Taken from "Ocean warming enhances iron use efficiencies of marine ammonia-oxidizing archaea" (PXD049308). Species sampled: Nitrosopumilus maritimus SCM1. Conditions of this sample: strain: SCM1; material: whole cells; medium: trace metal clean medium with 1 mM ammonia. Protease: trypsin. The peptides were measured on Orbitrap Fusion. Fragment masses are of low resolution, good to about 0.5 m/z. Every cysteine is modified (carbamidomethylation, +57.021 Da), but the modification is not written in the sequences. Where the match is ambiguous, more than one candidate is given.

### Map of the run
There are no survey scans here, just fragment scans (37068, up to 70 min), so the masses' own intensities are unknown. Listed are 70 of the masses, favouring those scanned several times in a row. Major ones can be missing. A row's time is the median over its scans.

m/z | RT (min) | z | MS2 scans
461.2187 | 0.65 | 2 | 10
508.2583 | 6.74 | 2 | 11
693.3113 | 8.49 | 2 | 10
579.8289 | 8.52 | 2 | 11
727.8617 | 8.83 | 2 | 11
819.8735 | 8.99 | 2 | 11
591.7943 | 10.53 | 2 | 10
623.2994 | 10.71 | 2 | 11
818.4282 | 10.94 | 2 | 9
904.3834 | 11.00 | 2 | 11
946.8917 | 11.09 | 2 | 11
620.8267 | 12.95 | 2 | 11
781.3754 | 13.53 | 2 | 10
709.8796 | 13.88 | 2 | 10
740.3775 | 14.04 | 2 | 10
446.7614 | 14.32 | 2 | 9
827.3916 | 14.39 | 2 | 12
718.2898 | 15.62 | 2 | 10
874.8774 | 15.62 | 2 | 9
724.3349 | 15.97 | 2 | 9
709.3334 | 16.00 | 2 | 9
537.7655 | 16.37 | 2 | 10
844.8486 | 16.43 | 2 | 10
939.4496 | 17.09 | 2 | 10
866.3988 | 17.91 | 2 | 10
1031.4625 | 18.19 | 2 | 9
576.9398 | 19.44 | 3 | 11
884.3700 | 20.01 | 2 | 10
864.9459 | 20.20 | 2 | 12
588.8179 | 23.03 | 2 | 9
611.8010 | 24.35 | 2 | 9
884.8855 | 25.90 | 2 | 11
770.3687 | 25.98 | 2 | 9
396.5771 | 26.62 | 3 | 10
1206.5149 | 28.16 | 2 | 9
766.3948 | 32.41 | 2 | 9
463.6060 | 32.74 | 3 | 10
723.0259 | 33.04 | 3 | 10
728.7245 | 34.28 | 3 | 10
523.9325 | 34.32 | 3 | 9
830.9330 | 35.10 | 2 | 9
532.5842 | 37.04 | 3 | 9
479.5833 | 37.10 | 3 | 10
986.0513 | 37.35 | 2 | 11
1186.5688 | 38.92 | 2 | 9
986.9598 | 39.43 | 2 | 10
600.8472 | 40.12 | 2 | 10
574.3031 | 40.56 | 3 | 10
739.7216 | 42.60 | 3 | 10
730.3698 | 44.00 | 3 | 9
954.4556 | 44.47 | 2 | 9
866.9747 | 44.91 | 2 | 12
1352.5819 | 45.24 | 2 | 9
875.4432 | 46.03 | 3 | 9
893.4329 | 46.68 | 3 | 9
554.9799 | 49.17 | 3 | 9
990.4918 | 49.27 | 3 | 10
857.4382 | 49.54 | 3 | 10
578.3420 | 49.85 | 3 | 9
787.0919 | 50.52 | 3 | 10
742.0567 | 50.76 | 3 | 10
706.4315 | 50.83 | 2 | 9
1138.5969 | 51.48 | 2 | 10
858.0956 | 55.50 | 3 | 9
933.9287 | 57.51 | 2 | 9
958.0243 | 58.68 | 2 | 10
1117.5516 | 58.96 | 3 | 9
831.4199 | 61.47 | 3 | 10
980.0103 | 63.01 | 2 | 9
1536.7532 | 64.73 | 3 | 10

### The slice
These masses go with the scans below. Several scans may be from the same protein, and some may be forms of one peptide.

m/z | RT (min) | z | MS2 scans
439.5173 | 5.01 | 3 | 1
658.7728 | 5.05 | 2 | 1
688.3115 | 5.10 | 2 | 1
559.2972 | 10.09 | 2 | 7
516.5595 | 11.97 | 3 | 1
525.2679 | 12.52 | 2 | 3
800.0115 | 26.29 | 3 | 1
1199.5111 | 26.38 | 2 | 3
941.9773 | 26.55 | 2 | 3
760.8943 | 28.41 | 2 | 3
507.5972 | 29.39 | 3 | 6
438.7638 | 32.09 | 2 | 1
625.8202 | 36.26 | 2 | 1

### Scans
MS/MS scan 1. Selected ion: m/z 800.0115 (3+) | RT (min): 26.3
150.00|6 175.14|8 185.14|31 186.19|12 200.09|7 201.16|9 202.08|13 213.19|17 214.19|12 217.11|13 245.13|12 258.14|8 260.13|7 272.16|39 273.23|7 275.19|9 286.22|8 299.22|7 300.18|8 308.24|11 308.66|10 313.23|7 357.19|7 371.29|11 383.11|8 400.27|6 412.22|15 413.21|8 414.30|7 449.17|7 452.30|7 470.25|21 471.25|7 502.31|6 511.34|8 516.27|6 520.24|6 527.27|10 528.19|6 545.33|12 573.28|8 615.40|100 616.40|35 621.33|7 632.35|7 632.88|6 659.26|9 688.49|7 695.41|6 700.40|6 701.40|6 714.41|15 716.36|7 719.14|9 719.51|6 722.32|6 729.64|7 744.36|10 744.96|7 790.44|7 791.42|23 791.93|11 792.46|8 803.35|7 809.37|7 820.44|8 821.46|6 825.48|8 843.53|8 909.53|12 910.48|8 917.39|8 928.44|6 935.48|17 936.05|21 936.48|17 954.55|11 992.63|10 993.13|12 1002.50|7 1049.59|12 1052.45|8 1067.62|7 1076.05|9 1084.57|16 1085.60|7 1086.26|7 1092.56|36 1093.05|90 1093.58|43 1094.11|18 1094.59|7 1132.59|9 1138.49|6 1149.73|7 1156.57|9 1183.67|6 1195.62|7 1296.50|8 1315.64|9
Interpretation: ESATVTCADCGDECQVPFVPR
Conf.: 99%
Peak assignments:
* 175.14 = y1
* 217.11 = b2
* 260.13 = a3
* 272.16 = y2
* 308.24 = y5 2+
* 371.29 = y3
* 470.25 = b5-H2O
* 471.25 = b5-H2O 13C
* 615.40 = y5
* 616.40 = y5 13C
* 714.41 = y6
* 820.44 = b8
* 825.48 = y14 2+ or y7-NH3
* 917.39 = b9-H2O
* 935.48 = b9
* 1002.50 = y8

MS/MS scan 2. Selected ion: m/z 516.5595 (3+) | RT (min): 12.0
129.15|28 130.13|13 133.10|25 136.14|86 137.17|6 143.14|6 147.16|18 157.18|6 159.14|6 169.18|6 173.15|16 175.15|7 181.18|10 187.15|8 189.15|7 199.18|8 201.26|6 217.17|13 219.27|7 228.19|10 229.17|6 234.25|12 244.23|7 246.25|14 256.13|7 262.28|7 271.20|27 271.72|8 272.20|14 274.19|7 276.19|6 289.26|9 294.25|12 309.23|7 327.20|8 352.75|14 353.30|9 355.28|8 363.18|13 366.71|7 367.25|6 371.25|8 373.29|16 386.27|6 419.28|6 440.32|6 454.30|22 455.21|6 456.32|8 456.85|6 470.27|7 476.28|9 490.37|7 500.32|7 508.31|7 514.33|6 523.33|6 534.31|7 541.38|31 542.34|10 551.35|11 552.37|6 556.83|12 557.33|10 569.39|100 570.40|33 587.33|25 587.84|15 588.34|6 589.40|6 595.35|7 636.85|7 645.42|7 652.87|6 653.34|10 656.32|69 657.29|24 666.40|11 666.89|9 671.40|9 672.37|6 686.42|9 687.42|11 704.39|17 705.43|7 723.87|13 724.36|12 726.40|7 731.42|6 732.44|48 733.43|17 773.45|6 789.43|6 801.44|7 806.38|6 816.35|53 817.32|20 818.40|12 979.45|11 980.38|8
Interpretation: TDRPVYCSDCFK
Conf.: 90%
Other candidates: TDRPVYCDSCFK (prob. 10%)
Peak assignments (best match):
* 129.15 = y1-H2O
* 136.14 = Imm-Y
* 147.16 = y1
* 187.15 = b3 2+
* 189.15 = a2
* 199.18 = b2-H2O
* 217.17 = b2
* 294.25 = y2
* 355.28 = b3-H2O
* 373.29 = b3
* 454.30 = y3
* 455.21 = y3 13C
* 470.27 = b4
* 541.38 = a5
* 551.35 = b5-H2O or y4-H2O
* 569.39 = b5 or y4
* 656.32 = y5
* 657.29 = y5 13C
* 666.40 = y10 2+
* 723.87 = y11 2+
* 732.44 = b6
* 733.43 = b6 13C
* 816.35 = y6
* 817.32 = y6 13C
* 979.45 = y7 or b8

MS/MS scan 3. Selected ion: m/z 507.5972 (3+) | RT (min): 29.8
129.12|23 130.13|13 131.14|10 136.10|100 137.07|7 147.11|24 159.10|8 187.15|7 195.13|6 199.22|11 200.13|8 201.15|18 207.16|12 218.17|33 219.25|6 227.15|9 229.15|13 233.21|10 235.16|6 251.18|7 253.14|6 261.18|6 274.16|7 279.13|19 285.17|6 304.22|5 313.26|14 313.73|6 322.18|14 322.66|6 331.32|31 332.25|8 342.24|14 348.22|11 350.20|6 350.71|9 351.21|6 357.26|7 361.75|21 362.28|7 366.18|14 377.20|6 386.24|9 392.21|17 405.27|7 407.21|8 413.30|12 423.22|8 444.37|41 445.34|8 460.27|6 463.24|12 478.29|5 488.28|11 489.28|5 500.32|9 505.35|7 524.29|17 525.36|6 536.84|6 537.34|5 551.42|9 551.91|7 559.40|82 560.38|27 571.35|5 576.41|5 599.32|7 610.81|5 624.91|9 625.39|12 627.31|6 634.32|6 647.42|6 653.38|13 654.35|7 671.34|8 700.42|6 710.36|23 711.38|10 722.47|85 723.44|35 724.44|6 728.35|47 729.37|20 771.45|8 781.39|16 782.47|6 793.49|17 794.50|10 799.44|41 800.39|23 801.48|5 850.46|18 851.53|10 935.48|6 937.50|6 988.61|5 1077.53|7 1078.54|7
Interpretation: EVHGTFGAYDILAK
Conf.: 99%
Peak assignments:
* 129.12 = y1-H2O
* 136.10 = Imm-Y
* 147.11 = y1
* 201.15 = a2 or y2-NH3
* 218.17 = y2
* 229.15 = b2
* 313.26 = y3-H2O
* 331.32 = y3
* 348.22 = b3-H2O
* 361.75 = y6 2+
* 366.18 = b3
* 405.27 = b4-H2O
* 423.22 = b4
* 444.37 = y4
* 445.34 = y4 13C
* 524.29 = b5
* 525.36 = b5 13C
* 559.40 = y5
* 560.38 = y5 13C
* 653.38 = b6-H2O
* 654.35 = b6-H2O 13C
* 671.34 = b6
* 710.36 = b7-H2O
* 711.38 = b7-H2O 13C
* 722.47 = y6
* 723.44 = y6 13C
* 728.35 = b7
* 729.37 = b7 13C
* 781.39 = b8-H2O
* 782.47 = b8-H2O 13C
* 793.49 = y7
* 794.50 = y7 13C
* 799.44 = b8
* 800.39 = b8 13C
* 850.46 = y8
* 851.53 = y8 13C
* 1077.53 = b10

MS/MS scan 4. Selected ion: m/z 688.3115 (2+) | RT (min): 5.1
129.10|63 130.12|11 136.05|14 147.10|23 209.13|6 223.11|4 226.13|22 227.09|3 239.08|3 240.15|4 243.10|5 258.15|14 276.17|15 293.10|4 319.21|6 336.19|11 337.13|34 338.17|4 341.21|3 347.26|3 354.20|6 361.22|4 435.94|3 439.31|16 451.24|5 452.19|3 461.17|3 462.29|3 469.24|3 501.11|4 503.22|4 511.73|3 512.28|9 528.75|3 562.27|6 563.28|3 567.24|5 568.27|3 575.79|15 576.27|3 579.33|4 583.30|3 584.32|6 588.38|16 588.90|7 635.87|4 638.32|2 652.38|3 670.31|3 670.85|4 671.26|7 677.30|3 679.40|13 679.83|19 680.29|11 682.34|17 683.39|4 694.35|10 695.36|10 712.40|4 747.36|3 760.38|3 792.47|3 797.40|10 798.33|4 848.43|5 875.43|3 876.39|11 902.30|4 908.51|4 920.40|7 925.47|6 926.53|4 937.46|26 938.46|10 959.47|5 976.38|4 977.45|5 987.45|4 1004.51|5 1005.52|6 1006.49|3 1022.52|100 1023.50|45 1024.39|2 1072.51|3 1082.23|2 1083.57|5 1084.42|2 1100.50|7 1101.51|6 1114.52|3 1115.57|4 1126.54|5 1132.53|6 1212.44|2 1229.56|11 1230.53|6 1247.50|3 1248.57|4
Interpretation: [-17.0265]-QNKPQDNEYEK
Conf.: 99%
Peak assignments:
* 129.10 = y1-H2O
* 136.05 = Imm-Y
* 147.10 = y1
* 209.13 = b2-NH3
* 226.13 = b2
* 258.15 = y2-H2O
* 276.17 = y2
* 336.19 = b3-H2O
* 337.13 = b3-NH3
* 354.20 = b3
* 439.31 = y3
* 451.24 = b4
* 562.27 = b5-NH3
* 568.27 = y4
* 575.79 = y9 2+
* 579.33 = b5
* 677.30 = b6-NH3
* 679.40 = parent-H2O 2+
* 682.34 = y5
* 683.39 = y5 13C
* 694.35 = b6
* 797.40 = y6
* 798.33 = y6 13C
* 908.51 = y7-NH3
* 920.40 = b8-NH3
* 925.47 = y7
* 926.53 = y7 13C
* 937.46 = b8
* 938.46 = b8 13C
* 1004.51 = y8-H2O
* 1005.52 = y8-NH3
* 1006.49 = y8-NH3 13C
* 1022.52 = y8
* 1023.50 = y8 13C
* 1072.51 = a9
* 1083.57 = b9-NH3
* 1084.42 = b9-NH3 13C
* 1100.50 = b9
* 1101.51 = b9 13C
* 1132.53 = y9-H2O
* 1212.44 = b10-NH3
* 1229.56 = b10
* 1230.53 = b10 13C

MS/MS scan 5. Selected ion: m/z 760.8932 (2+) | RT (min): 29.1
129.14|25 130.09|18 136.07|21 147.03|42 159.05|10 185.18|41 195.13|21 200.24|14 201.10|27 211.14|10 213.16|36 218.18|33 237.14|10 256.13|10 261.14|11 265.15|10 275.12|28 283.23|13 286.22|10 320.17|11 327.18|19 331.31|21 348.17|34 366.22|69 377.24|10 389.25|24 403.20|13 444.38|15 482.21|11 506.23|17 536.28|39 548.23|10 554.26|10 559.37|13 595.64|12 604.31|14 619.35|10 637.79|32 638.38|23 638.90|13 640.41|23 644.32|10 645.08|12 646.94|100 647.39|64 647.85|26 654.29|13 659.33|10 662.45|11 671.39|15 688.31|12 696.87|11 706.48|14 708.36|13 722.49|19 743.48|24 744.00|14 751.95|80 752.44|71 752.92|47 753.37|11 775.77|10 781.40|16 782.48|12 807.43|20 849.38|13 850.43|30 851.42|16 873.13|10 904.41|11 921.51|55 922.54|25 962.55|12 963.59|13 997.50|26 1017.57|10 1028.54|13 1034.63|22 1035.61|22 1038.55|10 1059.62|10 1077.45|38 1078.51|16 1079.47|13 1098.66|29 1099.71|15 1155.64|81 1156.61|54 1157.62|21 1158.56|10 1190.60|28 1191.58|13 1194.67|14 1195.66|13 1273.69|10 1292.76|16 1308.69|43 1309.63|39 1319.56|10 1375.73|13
Same neutral mass as scan 3, at another charge. Recurring here: scan 3's b10, y1, y2, y3, y4, y5, y6 and y8.
Interpretation: EVHGTFGAYDILAK
Conf.: 99%
Peak assignments:
* 129.14 = y1-H2O
* 136.07 = Imm-Y
* 147.03 = y1
* 201.10 = a2 or y2-NH3
* 211.14 = b2-H2O
* 218.18 = y2
* 331.31 = y3
* 348.17 = b3-H2O
* 366.22 = b3
* 444.38 = y4
* 506.23 = b5-H2O
* 559.37 = y5
* 646.94 = y12 2+
* 671.39 = b6
* 722.49 = y6
* 751.95 = parent-H2O 2+
* 781.40 = b8-H2O
* 850.43 = y8
* 851.42 = y8 13C
* 962.55 = b9
* 997.50 = y9
* 1077.45 = b10
* 1078.51 = b10 13C
* 1098.66 = y10
* 1099.71 = y10 13C
* 1155.64 = y11
* 1156.61 = y11 13C
* 1190.60 = b11
* 1191.58 = b11 13C
* 1292.76 = y12

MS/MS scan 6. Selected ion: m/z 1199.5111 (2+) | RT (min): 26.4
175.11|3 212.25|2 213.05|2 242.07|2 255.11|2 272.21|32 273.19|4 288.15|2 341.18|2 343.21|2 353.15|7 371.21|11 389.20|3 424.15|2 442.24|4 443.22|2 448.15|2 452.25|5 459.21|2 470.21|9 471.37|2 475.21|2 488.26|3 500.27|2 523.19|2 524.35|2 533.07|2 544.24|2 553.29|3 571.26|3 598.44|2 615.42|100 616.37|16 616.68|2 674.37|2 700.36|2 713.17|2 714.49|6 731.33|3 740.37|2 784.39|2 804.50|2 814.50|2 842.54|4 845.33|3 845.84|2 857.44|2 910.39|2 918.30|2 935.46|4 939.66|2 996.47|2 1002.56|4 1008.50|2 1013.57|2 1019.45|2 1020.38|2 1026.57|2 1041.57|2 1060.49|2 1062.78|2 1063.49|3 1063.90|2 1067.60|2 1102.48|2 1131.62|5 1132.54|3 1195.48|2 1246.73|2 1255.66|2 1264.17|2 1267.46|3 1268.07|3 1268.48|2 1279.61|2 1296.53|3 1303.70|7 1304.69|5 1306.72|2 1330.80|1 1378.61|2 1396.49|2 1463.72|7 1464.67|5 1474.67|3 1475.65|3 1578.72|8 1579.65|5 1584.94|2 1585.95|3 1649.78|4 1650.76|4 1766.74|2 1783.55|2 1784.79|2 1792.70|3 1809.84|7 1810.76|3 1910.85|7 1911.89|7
The same neutral mass as scan 1, at another charge and at about the same time. Shared peaks include that scan's b9, y1, y2, y5, y6 and y8.
Interpretation: ESATVTCADCGDECQVPFVPR
Conf.: 99%
Peak assignments:
* 175.11 = y1
* 272.21 = y2
* 371.21 = b4-H2O or y3
* 389.20 = b4
* 470.21 = b5-H2O
* 471.37 = b5-H2O 13C
* 488.26 = b5
* 571.26 = b6-H2O
* 615.42 = y5
* 616.37 = y5 13C
* 714.49 = y6
* 731.33 = b7-H2O
* 842.54 = y7
* 935.46 = b9
* 1002.56 = y8
* 1131.62 = y9
* 1132.54 = y9 13C
* 1267.46 = b12
* 1303.70 = y11
* 1304.69 = y11 13C
* 1396.49 = b13
* 1463.72 = y12
* 1464.67 = y12 13C
* 1578.72 = y13
* 1579.65 = y13 13C
* 1649.78 = y14
* 1650.76 = y14 13C
* 1792.70 = y15-NH3
* 1809.84 = y15
* 1810.76 = y15 13C
* 1910.85 = y16
* 1911.89 = y16 13C

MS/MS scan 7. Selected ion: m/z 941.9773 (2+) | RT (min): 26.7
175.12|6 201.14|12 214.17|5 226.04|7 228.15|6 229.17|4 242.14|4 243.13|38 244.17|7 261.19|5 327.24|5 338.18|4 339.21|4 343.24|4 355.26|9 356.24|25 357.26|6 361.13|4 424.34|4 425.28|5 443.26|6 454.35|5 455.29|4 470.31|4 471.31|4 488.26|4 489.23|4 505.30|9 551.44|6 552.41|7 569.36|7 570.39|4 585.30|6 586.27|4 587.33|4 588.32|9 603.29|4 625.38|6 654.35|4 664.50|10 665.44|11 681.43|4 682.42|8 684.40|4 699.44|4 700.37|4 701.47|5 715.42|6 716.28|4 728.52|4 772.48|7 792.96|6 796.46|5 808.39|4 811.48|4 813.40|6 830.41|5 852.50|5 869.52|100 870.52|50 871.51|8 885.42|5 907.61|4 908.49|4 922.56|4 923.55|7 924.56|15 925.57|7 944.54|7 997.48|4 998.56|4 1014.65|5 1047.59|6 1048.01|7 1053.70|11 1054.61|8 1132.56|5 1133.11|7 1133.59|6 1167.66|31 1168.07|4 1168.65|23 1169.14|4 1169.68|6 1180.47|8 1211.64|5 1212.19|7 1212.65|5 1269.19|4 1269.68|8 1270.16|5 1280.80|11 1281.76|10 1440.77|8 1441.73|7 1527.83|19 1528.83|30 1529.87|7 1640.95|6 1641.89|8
Interpretation: NQISCINIAPGPINTDR
Conf.: 99%
Peak assignments:
* 175.12 = y1
* 243.13 = b2
* 338.18 = b3-H2O
* 356.24 = b3
* 357.26 = b3 13C
* 425.28 = b4-H2O
* 443.26 = b4
* 488.26 = y4-NH3
* 505.30 = y4
* 585.30 = b5-H2O
* 603.29 = b5
* 699.44 = b6-NH3
* 715.42 = y6
* 772.48 = y7
* 813.40 = b7-NH3
* 830.41 = b7
* 852.50 = y8-NH3
* 869.52 = y8
* 870.52 = y8 13C
* 922.56 = y9-H2O
* 923.55 = y9-NH3
* 997.48 = b9-NH3
* 1014.65 = b9
* 1053.70 = y10
* 1054.61 = y10 13C
* 1167.66 = y11
* 1168.65 = b11
* 1280.80 = y12
* 1281.76 = y12 13C
* 1440.77 = y13
* 1441.73 = y13 13C
* 1527.83 = y14
* 1640.95 = y15

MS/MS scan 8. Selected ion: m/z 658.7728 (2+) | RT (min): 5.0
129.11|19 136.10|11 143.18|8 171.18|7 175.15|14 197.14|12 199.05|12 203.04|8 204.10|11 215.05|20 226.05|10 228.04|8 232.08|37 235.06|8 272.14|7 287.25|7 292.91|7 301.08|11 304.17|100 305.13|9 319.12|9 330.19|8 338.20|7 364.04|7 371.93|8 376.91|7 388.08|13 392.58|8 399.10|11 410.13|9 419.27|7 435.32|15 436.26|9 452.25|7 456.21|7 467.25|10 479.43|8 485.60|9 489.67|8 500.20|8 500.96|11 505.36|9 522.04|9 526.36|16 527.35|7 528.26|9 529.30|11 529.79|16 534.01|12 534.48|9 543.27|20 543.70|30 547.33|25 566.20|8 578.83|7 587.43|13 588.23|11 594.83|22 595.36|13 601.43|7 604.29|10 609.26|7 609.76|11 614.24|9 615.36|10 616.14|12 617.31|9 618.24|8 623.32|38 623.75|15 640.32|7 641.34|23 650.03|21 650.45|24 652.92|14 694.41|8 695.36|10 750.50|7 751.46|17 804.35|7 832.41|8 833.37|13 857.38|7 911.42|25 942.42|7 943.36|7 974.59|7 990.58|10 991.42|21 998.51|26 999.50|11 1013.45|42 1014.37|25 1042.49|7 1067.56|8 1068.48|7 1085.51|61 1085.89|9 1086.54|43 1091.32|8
Interpretation: ACSSCGFKDER
Conf.: 99%
Peak assignments:
* 175.15 = y1
* 204.10 = a2
* 232.08 = b2
* 287.25 = y2-NH3
* 301.08 = b3-H2O
* 304.17 = y2
* 319.12 = b3
* 388.08 = b4-H2O
* 419.27 = y3
* 456.21 = y7 2+
* 529.30 = y4-H2O
* 543.27 = y9 2+
* 547.33 = y4
* 566.20 = b5
* 623.32 = b6 or y10 2+
* 650.03 = parent-H2O 2+
* 694.41 = y5
* 751.46 = y6
* 911.42 = y7
* 998.51 = y8
* 999.50 = y8 13C
* 1013.45 = b9
* 1014.37 = b9 13C
* 1067.56 = y9-H2O
* 1085.51 = y9

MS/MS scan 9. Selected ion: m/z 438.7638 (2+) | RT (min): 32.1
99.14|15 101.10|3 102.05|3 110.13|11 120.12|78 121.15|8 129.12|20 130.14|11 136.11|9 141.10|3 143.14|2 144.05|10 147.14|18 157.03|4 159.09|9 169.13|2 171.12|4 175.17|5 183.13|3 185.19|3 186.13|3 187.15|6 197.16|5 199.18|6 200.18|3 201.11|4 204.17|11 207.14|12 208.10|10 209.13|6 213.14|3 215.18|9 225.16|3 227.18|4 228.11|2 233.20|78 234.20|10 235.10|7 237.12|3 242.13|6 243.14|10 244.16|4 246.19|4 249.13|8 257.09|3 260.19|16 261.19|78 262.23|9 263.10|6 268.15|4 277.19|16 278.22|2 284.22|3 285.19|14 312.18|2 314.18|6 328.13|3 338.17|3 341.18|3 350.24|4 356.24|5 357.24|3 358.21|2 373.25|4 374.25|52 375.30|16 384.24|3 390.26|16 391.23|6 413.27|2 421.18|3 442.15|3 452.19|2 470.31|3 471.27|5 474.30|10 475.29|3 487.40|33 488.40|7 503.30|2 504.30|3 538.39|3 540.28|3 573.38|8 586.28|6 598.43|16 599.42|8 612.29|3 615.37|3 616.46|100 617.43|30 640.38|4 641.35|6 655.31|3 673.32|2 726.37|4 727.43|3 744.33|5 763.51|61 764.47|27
Interpretation: LFEILGGK
Conf.: 99%
Peak assignments:
* 120.12 = Imm-F
* 129.12 = y1-H2O
* 147.14 = y1
* 186.13 = y2-H2O
* 187.15 = y2-NH3
* 204.17 = y2
* 233.20 = a2
* 243.14 = y3-H2O or b2-H2O
* 261.19 = y3 or b2
* 374.25 = y4
* 375.30 = y4 13C
* 390.26 = b3
* 470.31 = y5-NH3
* 487.40 = y5
* 488.40 = y5 13C
* 503.30 = b4
* 598.43 = b5-H2O or y6-H2O
* 616.46 = y6 or b5
* 763.51 = y7
* 764.47 = y7 13C

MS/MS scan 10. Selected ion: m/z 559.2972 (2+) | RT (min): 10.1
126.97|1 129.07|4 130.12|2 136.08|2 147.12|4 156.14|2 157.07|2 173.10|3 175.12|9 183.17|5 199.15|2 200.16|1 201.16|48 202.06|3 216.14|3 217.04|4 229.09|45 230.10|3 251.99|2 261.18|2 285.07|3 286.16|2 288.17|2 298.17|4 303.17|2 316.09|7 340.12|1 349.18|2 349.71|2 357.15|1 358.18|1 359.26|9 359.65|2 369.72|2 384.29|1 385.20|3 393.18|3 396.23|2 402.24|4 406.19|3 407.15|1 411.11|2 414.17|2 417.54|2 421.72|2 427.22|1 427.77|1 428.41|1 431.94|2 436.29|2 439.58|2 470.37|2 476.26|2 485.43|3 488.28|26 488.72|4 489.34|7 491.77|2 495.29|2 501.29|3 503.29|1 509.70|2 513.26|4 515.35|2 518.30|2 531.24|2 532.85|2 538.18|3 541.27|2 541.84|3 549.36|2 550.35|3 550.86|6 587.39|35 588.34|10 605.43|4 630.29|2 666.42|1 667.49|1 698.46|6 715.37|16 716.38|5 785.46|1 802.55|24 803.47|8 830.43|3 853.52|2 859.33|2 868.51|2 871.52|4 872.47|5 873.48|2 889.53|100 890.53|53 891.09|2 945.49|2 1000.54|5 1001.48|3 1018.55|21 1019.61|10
Interpretation: VESSQVEALR
Conf.: 99%
Peak assignments:
* 175.12 = y1
* 201.16 = a2
* 229.09 = b2
* 298.17 = b3-H2O
* 316.09 = b3
* 359.26 = y3
* 385.20 = b4-H2O
* 488.28 = y4
* 513.26 = b5-H2O
* 531.24 = b5
* 550.35 = parent-H2O 2+
* 587.39 = y5
* 588.34 = y5 13C
* 698.46 = y6-NH3
* 715.37 = y6
* 716.38 = y6 13C
* 802.55 = y7
* 803.47 = y7 13C
* 830.43 = b8
* 871.52 = y8-H2O
* 872.47 = y8-NH3
* 873.48 = y8-NH3 13C
* 889.53 = y8
* 890.53 = y8 13C
* 1000.54 = y9-H2O
* 1018.55 = y9
* 1019.61 = y9 13C

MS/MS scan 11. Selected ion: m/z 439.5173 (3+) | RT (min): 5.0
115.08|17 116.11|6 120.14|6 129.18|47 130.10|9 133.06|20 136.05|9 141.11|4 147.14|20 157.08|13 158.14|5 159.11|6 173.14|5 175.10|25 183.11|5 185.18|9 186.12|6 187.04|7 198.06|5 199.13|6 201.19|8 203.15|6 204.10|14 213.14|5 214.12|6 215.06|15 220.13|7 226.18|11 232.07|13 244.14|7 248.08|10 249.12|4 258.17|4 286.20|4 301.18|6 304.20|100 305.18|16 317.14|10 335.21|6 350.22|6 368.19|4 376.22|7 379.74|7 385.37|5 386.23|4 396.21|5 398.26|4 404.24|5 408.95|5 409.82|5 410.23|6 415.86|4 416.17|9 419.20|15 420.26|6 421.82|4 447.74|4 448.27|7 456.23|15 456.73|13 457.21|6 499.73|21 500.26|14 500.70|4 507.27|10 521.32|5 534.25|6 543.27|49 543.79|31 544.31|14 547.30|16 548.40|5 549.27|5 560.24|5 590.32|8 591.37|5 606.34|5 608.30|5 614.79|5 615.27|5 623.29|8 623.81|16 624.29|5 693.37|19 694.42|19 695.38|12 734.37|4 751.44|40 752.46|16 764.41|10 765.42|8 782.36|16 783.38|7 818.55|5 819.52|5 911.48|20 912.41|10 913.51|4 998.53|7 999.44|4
The same neutral mass as scan 8, in a different charge state and at about the same time. Shared peaks include that scan's y2, y3, y4, y6, y7, y7 2+, y8 and y9 2+.
Interpretation: ACSSCGFKDER
Conf.: 99%
Peak assignments:
* 120.14 = Imm-F
* 157.08 = y1-H2O
* 175.10 = y1
* 204.10 = a2
* 214.12 = b2-H2O
* 232.07 = b2
* 286.20 = y2-H2O
* 301.18 = b3-H2O
* 304.20 = y2
* 376.22 = y6 2+
* 416.17 = y10 3+
* 419.20 = y3
* 456.23 = y7 2+
* 499.73 = y8 2+
* 507.27 = b9 2+
* 543.27 = y9 2+
* 547.30 = y4
* 548.40 = y4 13C
* 623.29 = b6 or y10 2+
* 751.44 = y6
* 752.46 = y6 13C
* 911.48 = y7
* 912.41 = y7 13C
* 998.53 = y8
* 999.44 = y8 13C

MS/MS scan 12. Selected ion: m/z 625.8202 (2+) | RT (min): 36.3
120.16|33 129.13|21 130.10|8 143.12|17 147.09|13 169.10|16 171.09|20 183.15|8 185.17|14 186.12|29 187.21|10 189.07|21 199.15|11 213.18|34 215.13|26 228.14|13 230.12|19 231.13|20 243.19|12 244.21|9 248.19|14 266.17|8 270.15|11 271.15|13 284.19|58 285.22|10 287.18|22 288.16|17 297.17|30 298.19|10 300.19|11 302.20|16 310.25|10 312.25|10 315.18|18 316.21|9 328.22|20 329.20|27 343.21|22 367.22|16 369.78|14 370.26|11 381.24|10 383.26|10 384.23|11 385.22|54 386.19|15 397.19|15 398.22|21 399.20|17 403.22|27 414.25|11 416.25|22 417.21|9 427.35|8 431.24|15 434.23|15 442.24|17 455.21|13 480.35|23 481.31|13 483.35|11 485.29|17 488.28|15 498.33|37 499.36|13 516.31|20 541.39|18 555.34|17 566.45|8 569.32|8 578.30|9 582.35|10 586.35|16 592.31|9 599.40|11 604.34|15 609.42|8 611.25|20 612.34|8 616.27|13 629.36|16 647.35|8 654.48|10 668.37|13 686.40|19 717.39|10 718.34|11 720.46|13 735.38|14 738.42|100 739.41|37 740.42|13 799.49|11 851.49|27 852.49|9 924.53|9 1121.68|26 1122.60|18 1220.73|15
Interpretation: STLTLMGIEGQT
Conf.: 99%
Peak assignments:
* 120.16 = y1
* 171.09 = b2-H2O
* 189.07 = b2
* 231.13 = y2-NH3
* 248.19 = y2
* 284.19 = b3-H2O
* 287.18 = y3-H2O
* 302.20 = b3
* 385.22 = b4-H2O
* 386.19 = b4-H2O 13C
* 403.22 = b4
* 434.23 = y4
* 488.28 = a5
* 498.33 = b5-H2O
* 499.36 = b5-H2O 13C
* 516.31 = b5
* 566.45 = b11 2+
* 604.34 = y6
* 629.36 = b6-H2O
* 647.35 = b6
* 686.40 = b7-H2O
* 735.38 = y7
* 799.49 = b8-H2O

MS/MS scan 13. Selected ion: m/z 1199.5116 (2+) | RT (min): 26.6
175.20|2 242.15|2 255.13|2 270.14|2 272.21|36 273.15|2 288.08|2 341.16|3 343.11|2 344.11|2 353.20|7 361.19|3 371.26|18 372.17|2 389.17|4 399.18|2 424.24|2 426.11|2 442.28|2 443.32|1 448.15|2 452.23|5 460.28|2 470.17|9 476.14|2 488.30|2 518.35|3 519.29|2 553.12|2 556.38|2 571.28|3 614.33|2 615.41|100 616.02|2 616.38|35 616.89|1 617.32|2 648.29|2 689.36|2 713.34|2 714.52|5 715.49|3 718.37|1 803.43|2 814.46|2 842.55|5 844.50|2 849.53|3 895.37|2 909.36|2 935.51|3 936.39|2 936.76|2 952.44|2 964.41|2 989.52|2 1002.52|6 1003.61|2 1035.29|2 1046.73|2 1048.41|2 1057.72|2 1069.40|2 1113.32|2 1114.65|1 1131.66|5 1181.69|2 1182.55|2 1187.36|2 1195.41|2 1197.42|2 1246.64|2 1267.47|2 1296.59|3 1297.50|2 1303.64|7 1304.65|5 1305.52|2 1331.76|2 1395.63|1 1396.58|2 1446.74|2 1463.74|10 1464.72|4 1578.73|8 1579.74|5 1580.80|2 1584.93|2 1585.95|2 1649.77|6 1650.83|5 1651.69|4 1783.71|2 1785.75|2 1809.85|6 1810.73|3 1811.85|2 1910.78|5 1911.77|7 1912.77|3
Same precursor as scan 6 and at about the same time. The peaks in common include scan 6's y8, y9, y11, y12, y13, y14, y15 and y16.
Interpretation: ESATVTCADCGDECQVPFVPR
Conf.: 99%
Peak assignments:
* 175.20 = y1
* 272.21 = y2
* 288.08 = b3
* 353.20 = y3-H2O
* 361.19 = a4
* 371.26 = y3 or b4-H2O
* 389.17 = b4
* 460.28 = a5
* 470.17 = b5-H2O
* 488.30 = b5
* 518.35 = y4
* 571.28 = b6-H2O
* 615.41 = y5
* 714.52 = y6
* 842.55 = y7
* 935.51 = b9
* 936.39 = b9 13C
* 1002.52 = y8
* 1003.61 = y8 13C
* 1131.66 = y9
* 1246.64 = y10
* 1267.47 = b12
* 1303.64 = y11
* 1304.65 = y11 13C
* 1396.58 = b13
* 1463.74 = y12
* 1464.72 = y12 13C
* 1578.73 = y13
* 1579.74 = y13 13C
* 1649.77 = y14
* 1650.83 = y14 13C
* 1783.71 = b16
* 1809.85 = y15
* 1810.73 = y15 13C
* 1910.78 = y16
* 1911.77 = y16 13C

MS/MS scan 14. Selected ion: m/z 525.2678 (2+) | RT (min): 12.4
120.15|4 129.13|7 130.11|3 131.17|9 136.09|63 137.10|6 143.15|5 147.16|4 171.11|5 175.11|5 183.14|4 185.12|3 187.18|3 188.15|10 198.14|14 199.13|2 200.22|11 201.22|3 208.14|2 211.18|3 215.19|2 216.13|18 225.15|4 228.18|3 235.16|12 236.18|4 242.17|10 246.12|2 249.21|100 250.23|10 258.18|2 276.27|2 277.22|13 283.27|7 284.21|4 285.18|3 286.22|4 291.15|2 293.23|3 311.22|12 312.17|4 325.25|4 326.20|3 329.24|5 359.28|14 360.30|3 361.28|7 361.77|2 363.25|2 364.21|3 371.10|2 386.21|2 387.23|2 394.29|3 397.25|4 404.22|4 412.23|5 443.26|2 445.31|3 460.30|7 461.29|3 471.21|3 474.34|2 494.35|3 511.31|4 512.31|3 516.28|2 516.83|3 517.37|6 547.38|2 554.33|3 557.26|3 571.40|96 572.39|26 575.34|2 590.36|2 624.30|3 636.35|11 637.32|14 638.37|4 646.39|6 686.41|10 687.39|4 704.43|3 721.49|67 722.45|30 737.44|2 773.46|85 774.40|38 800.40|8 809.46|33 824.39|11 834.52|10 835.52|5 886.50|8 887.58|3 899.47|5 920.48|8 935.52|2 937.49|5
Interpretation: YISDPDLAR
Conf.: 99%
Peak assignments:
* 175.11 = y1
* 228.18 = y2-H2O
* 246.12 = y2
* 249.21 = a2
* 277.22 = b2
* 359.28 = y3
* 360.30 = y3 13C
* 364.21 = b3
* 474.34 = y4
* 554.33 = y5-NH3
* 571.40 = y5
* 572.39 = y5 13C
* 686.41 = y6
* 687.39 = y6 13C
* 773.46 = y7
* 774.40 = y7 13C
* 886.50 = y8
* 887.58 = y8 13C

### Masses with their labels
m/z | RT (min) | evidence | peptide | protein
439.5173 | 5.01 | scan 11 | ACSSCGFKDER | CxxC-x17-CxxC domain-containing protein (A9A4T4)
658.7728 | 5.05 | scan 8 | ACSSCGFKDER | CxxC-x17-CxxC domain-containing protein (A9A4T4)
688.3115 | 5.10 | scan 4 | [-17.0265]-QNKPQDNEYEK | CxxC-x17-CxxC domain-containing protein (A9A4T4)
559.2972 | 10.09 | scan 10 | VESSQVEALR | Transcriptional regulator, AsnC family (A9A4W6)
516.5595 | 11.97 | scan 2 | TDRPVYCSDCFK | CxxC-x17-CxxC domain-containing protein (A9A4T4)
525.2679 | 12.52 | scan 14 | YISDPDLAR | CxxC-x17-CxxC domain-containing protein (A9A4T4)
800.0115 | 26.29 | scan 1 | ESATVTCADCGDECQVPFVPR | CxxC-x17-CxxC domain-containing protein (A9A4T4)
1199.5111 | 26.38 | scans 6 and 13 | ESATVTCADCGDECQVPFVPR | CxxC-x17-CxxC domain-containing protein (A9A4T4)
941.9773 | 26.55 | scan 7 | NQISCINIAPGPINTDR | Short-chain dehydrogenase/reductase SDR (A9A1U8)
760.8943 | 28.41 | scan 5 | EVHGTFGAYDILAK | Transcriptional regulator, AsnC family (A9A4W6)
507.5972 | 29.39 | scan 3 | EVHGTFGAYDILAK | Transcriptional regulator, AsnC family (A9A4W6)
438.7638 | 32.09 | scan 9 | LFEILGGK | CxxC-x17-CxxC domain-containing protein (A9A4T4)
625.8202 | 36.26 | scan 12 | STLTLMGIEGQT | a variant or close relative of Transcriptional regulator, AsnC family (A9A4W6)

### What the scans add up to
- Scans 1, 2, 4, 6, 8, 9, 11, 13 and 14: 6 peptides of CxxC-x17-CxxC domain-containing protein (Nmar_1492, A9A4T4). These scans cover residues 48-68, 141-163, 245-263 and 291-299 of its 336 residues.
- Scans 3, 5, 10 and 12: 3 peptides of Transcriptional regulator, AsnC family (Nmar_1524, A9A4W6) or of its close relatives.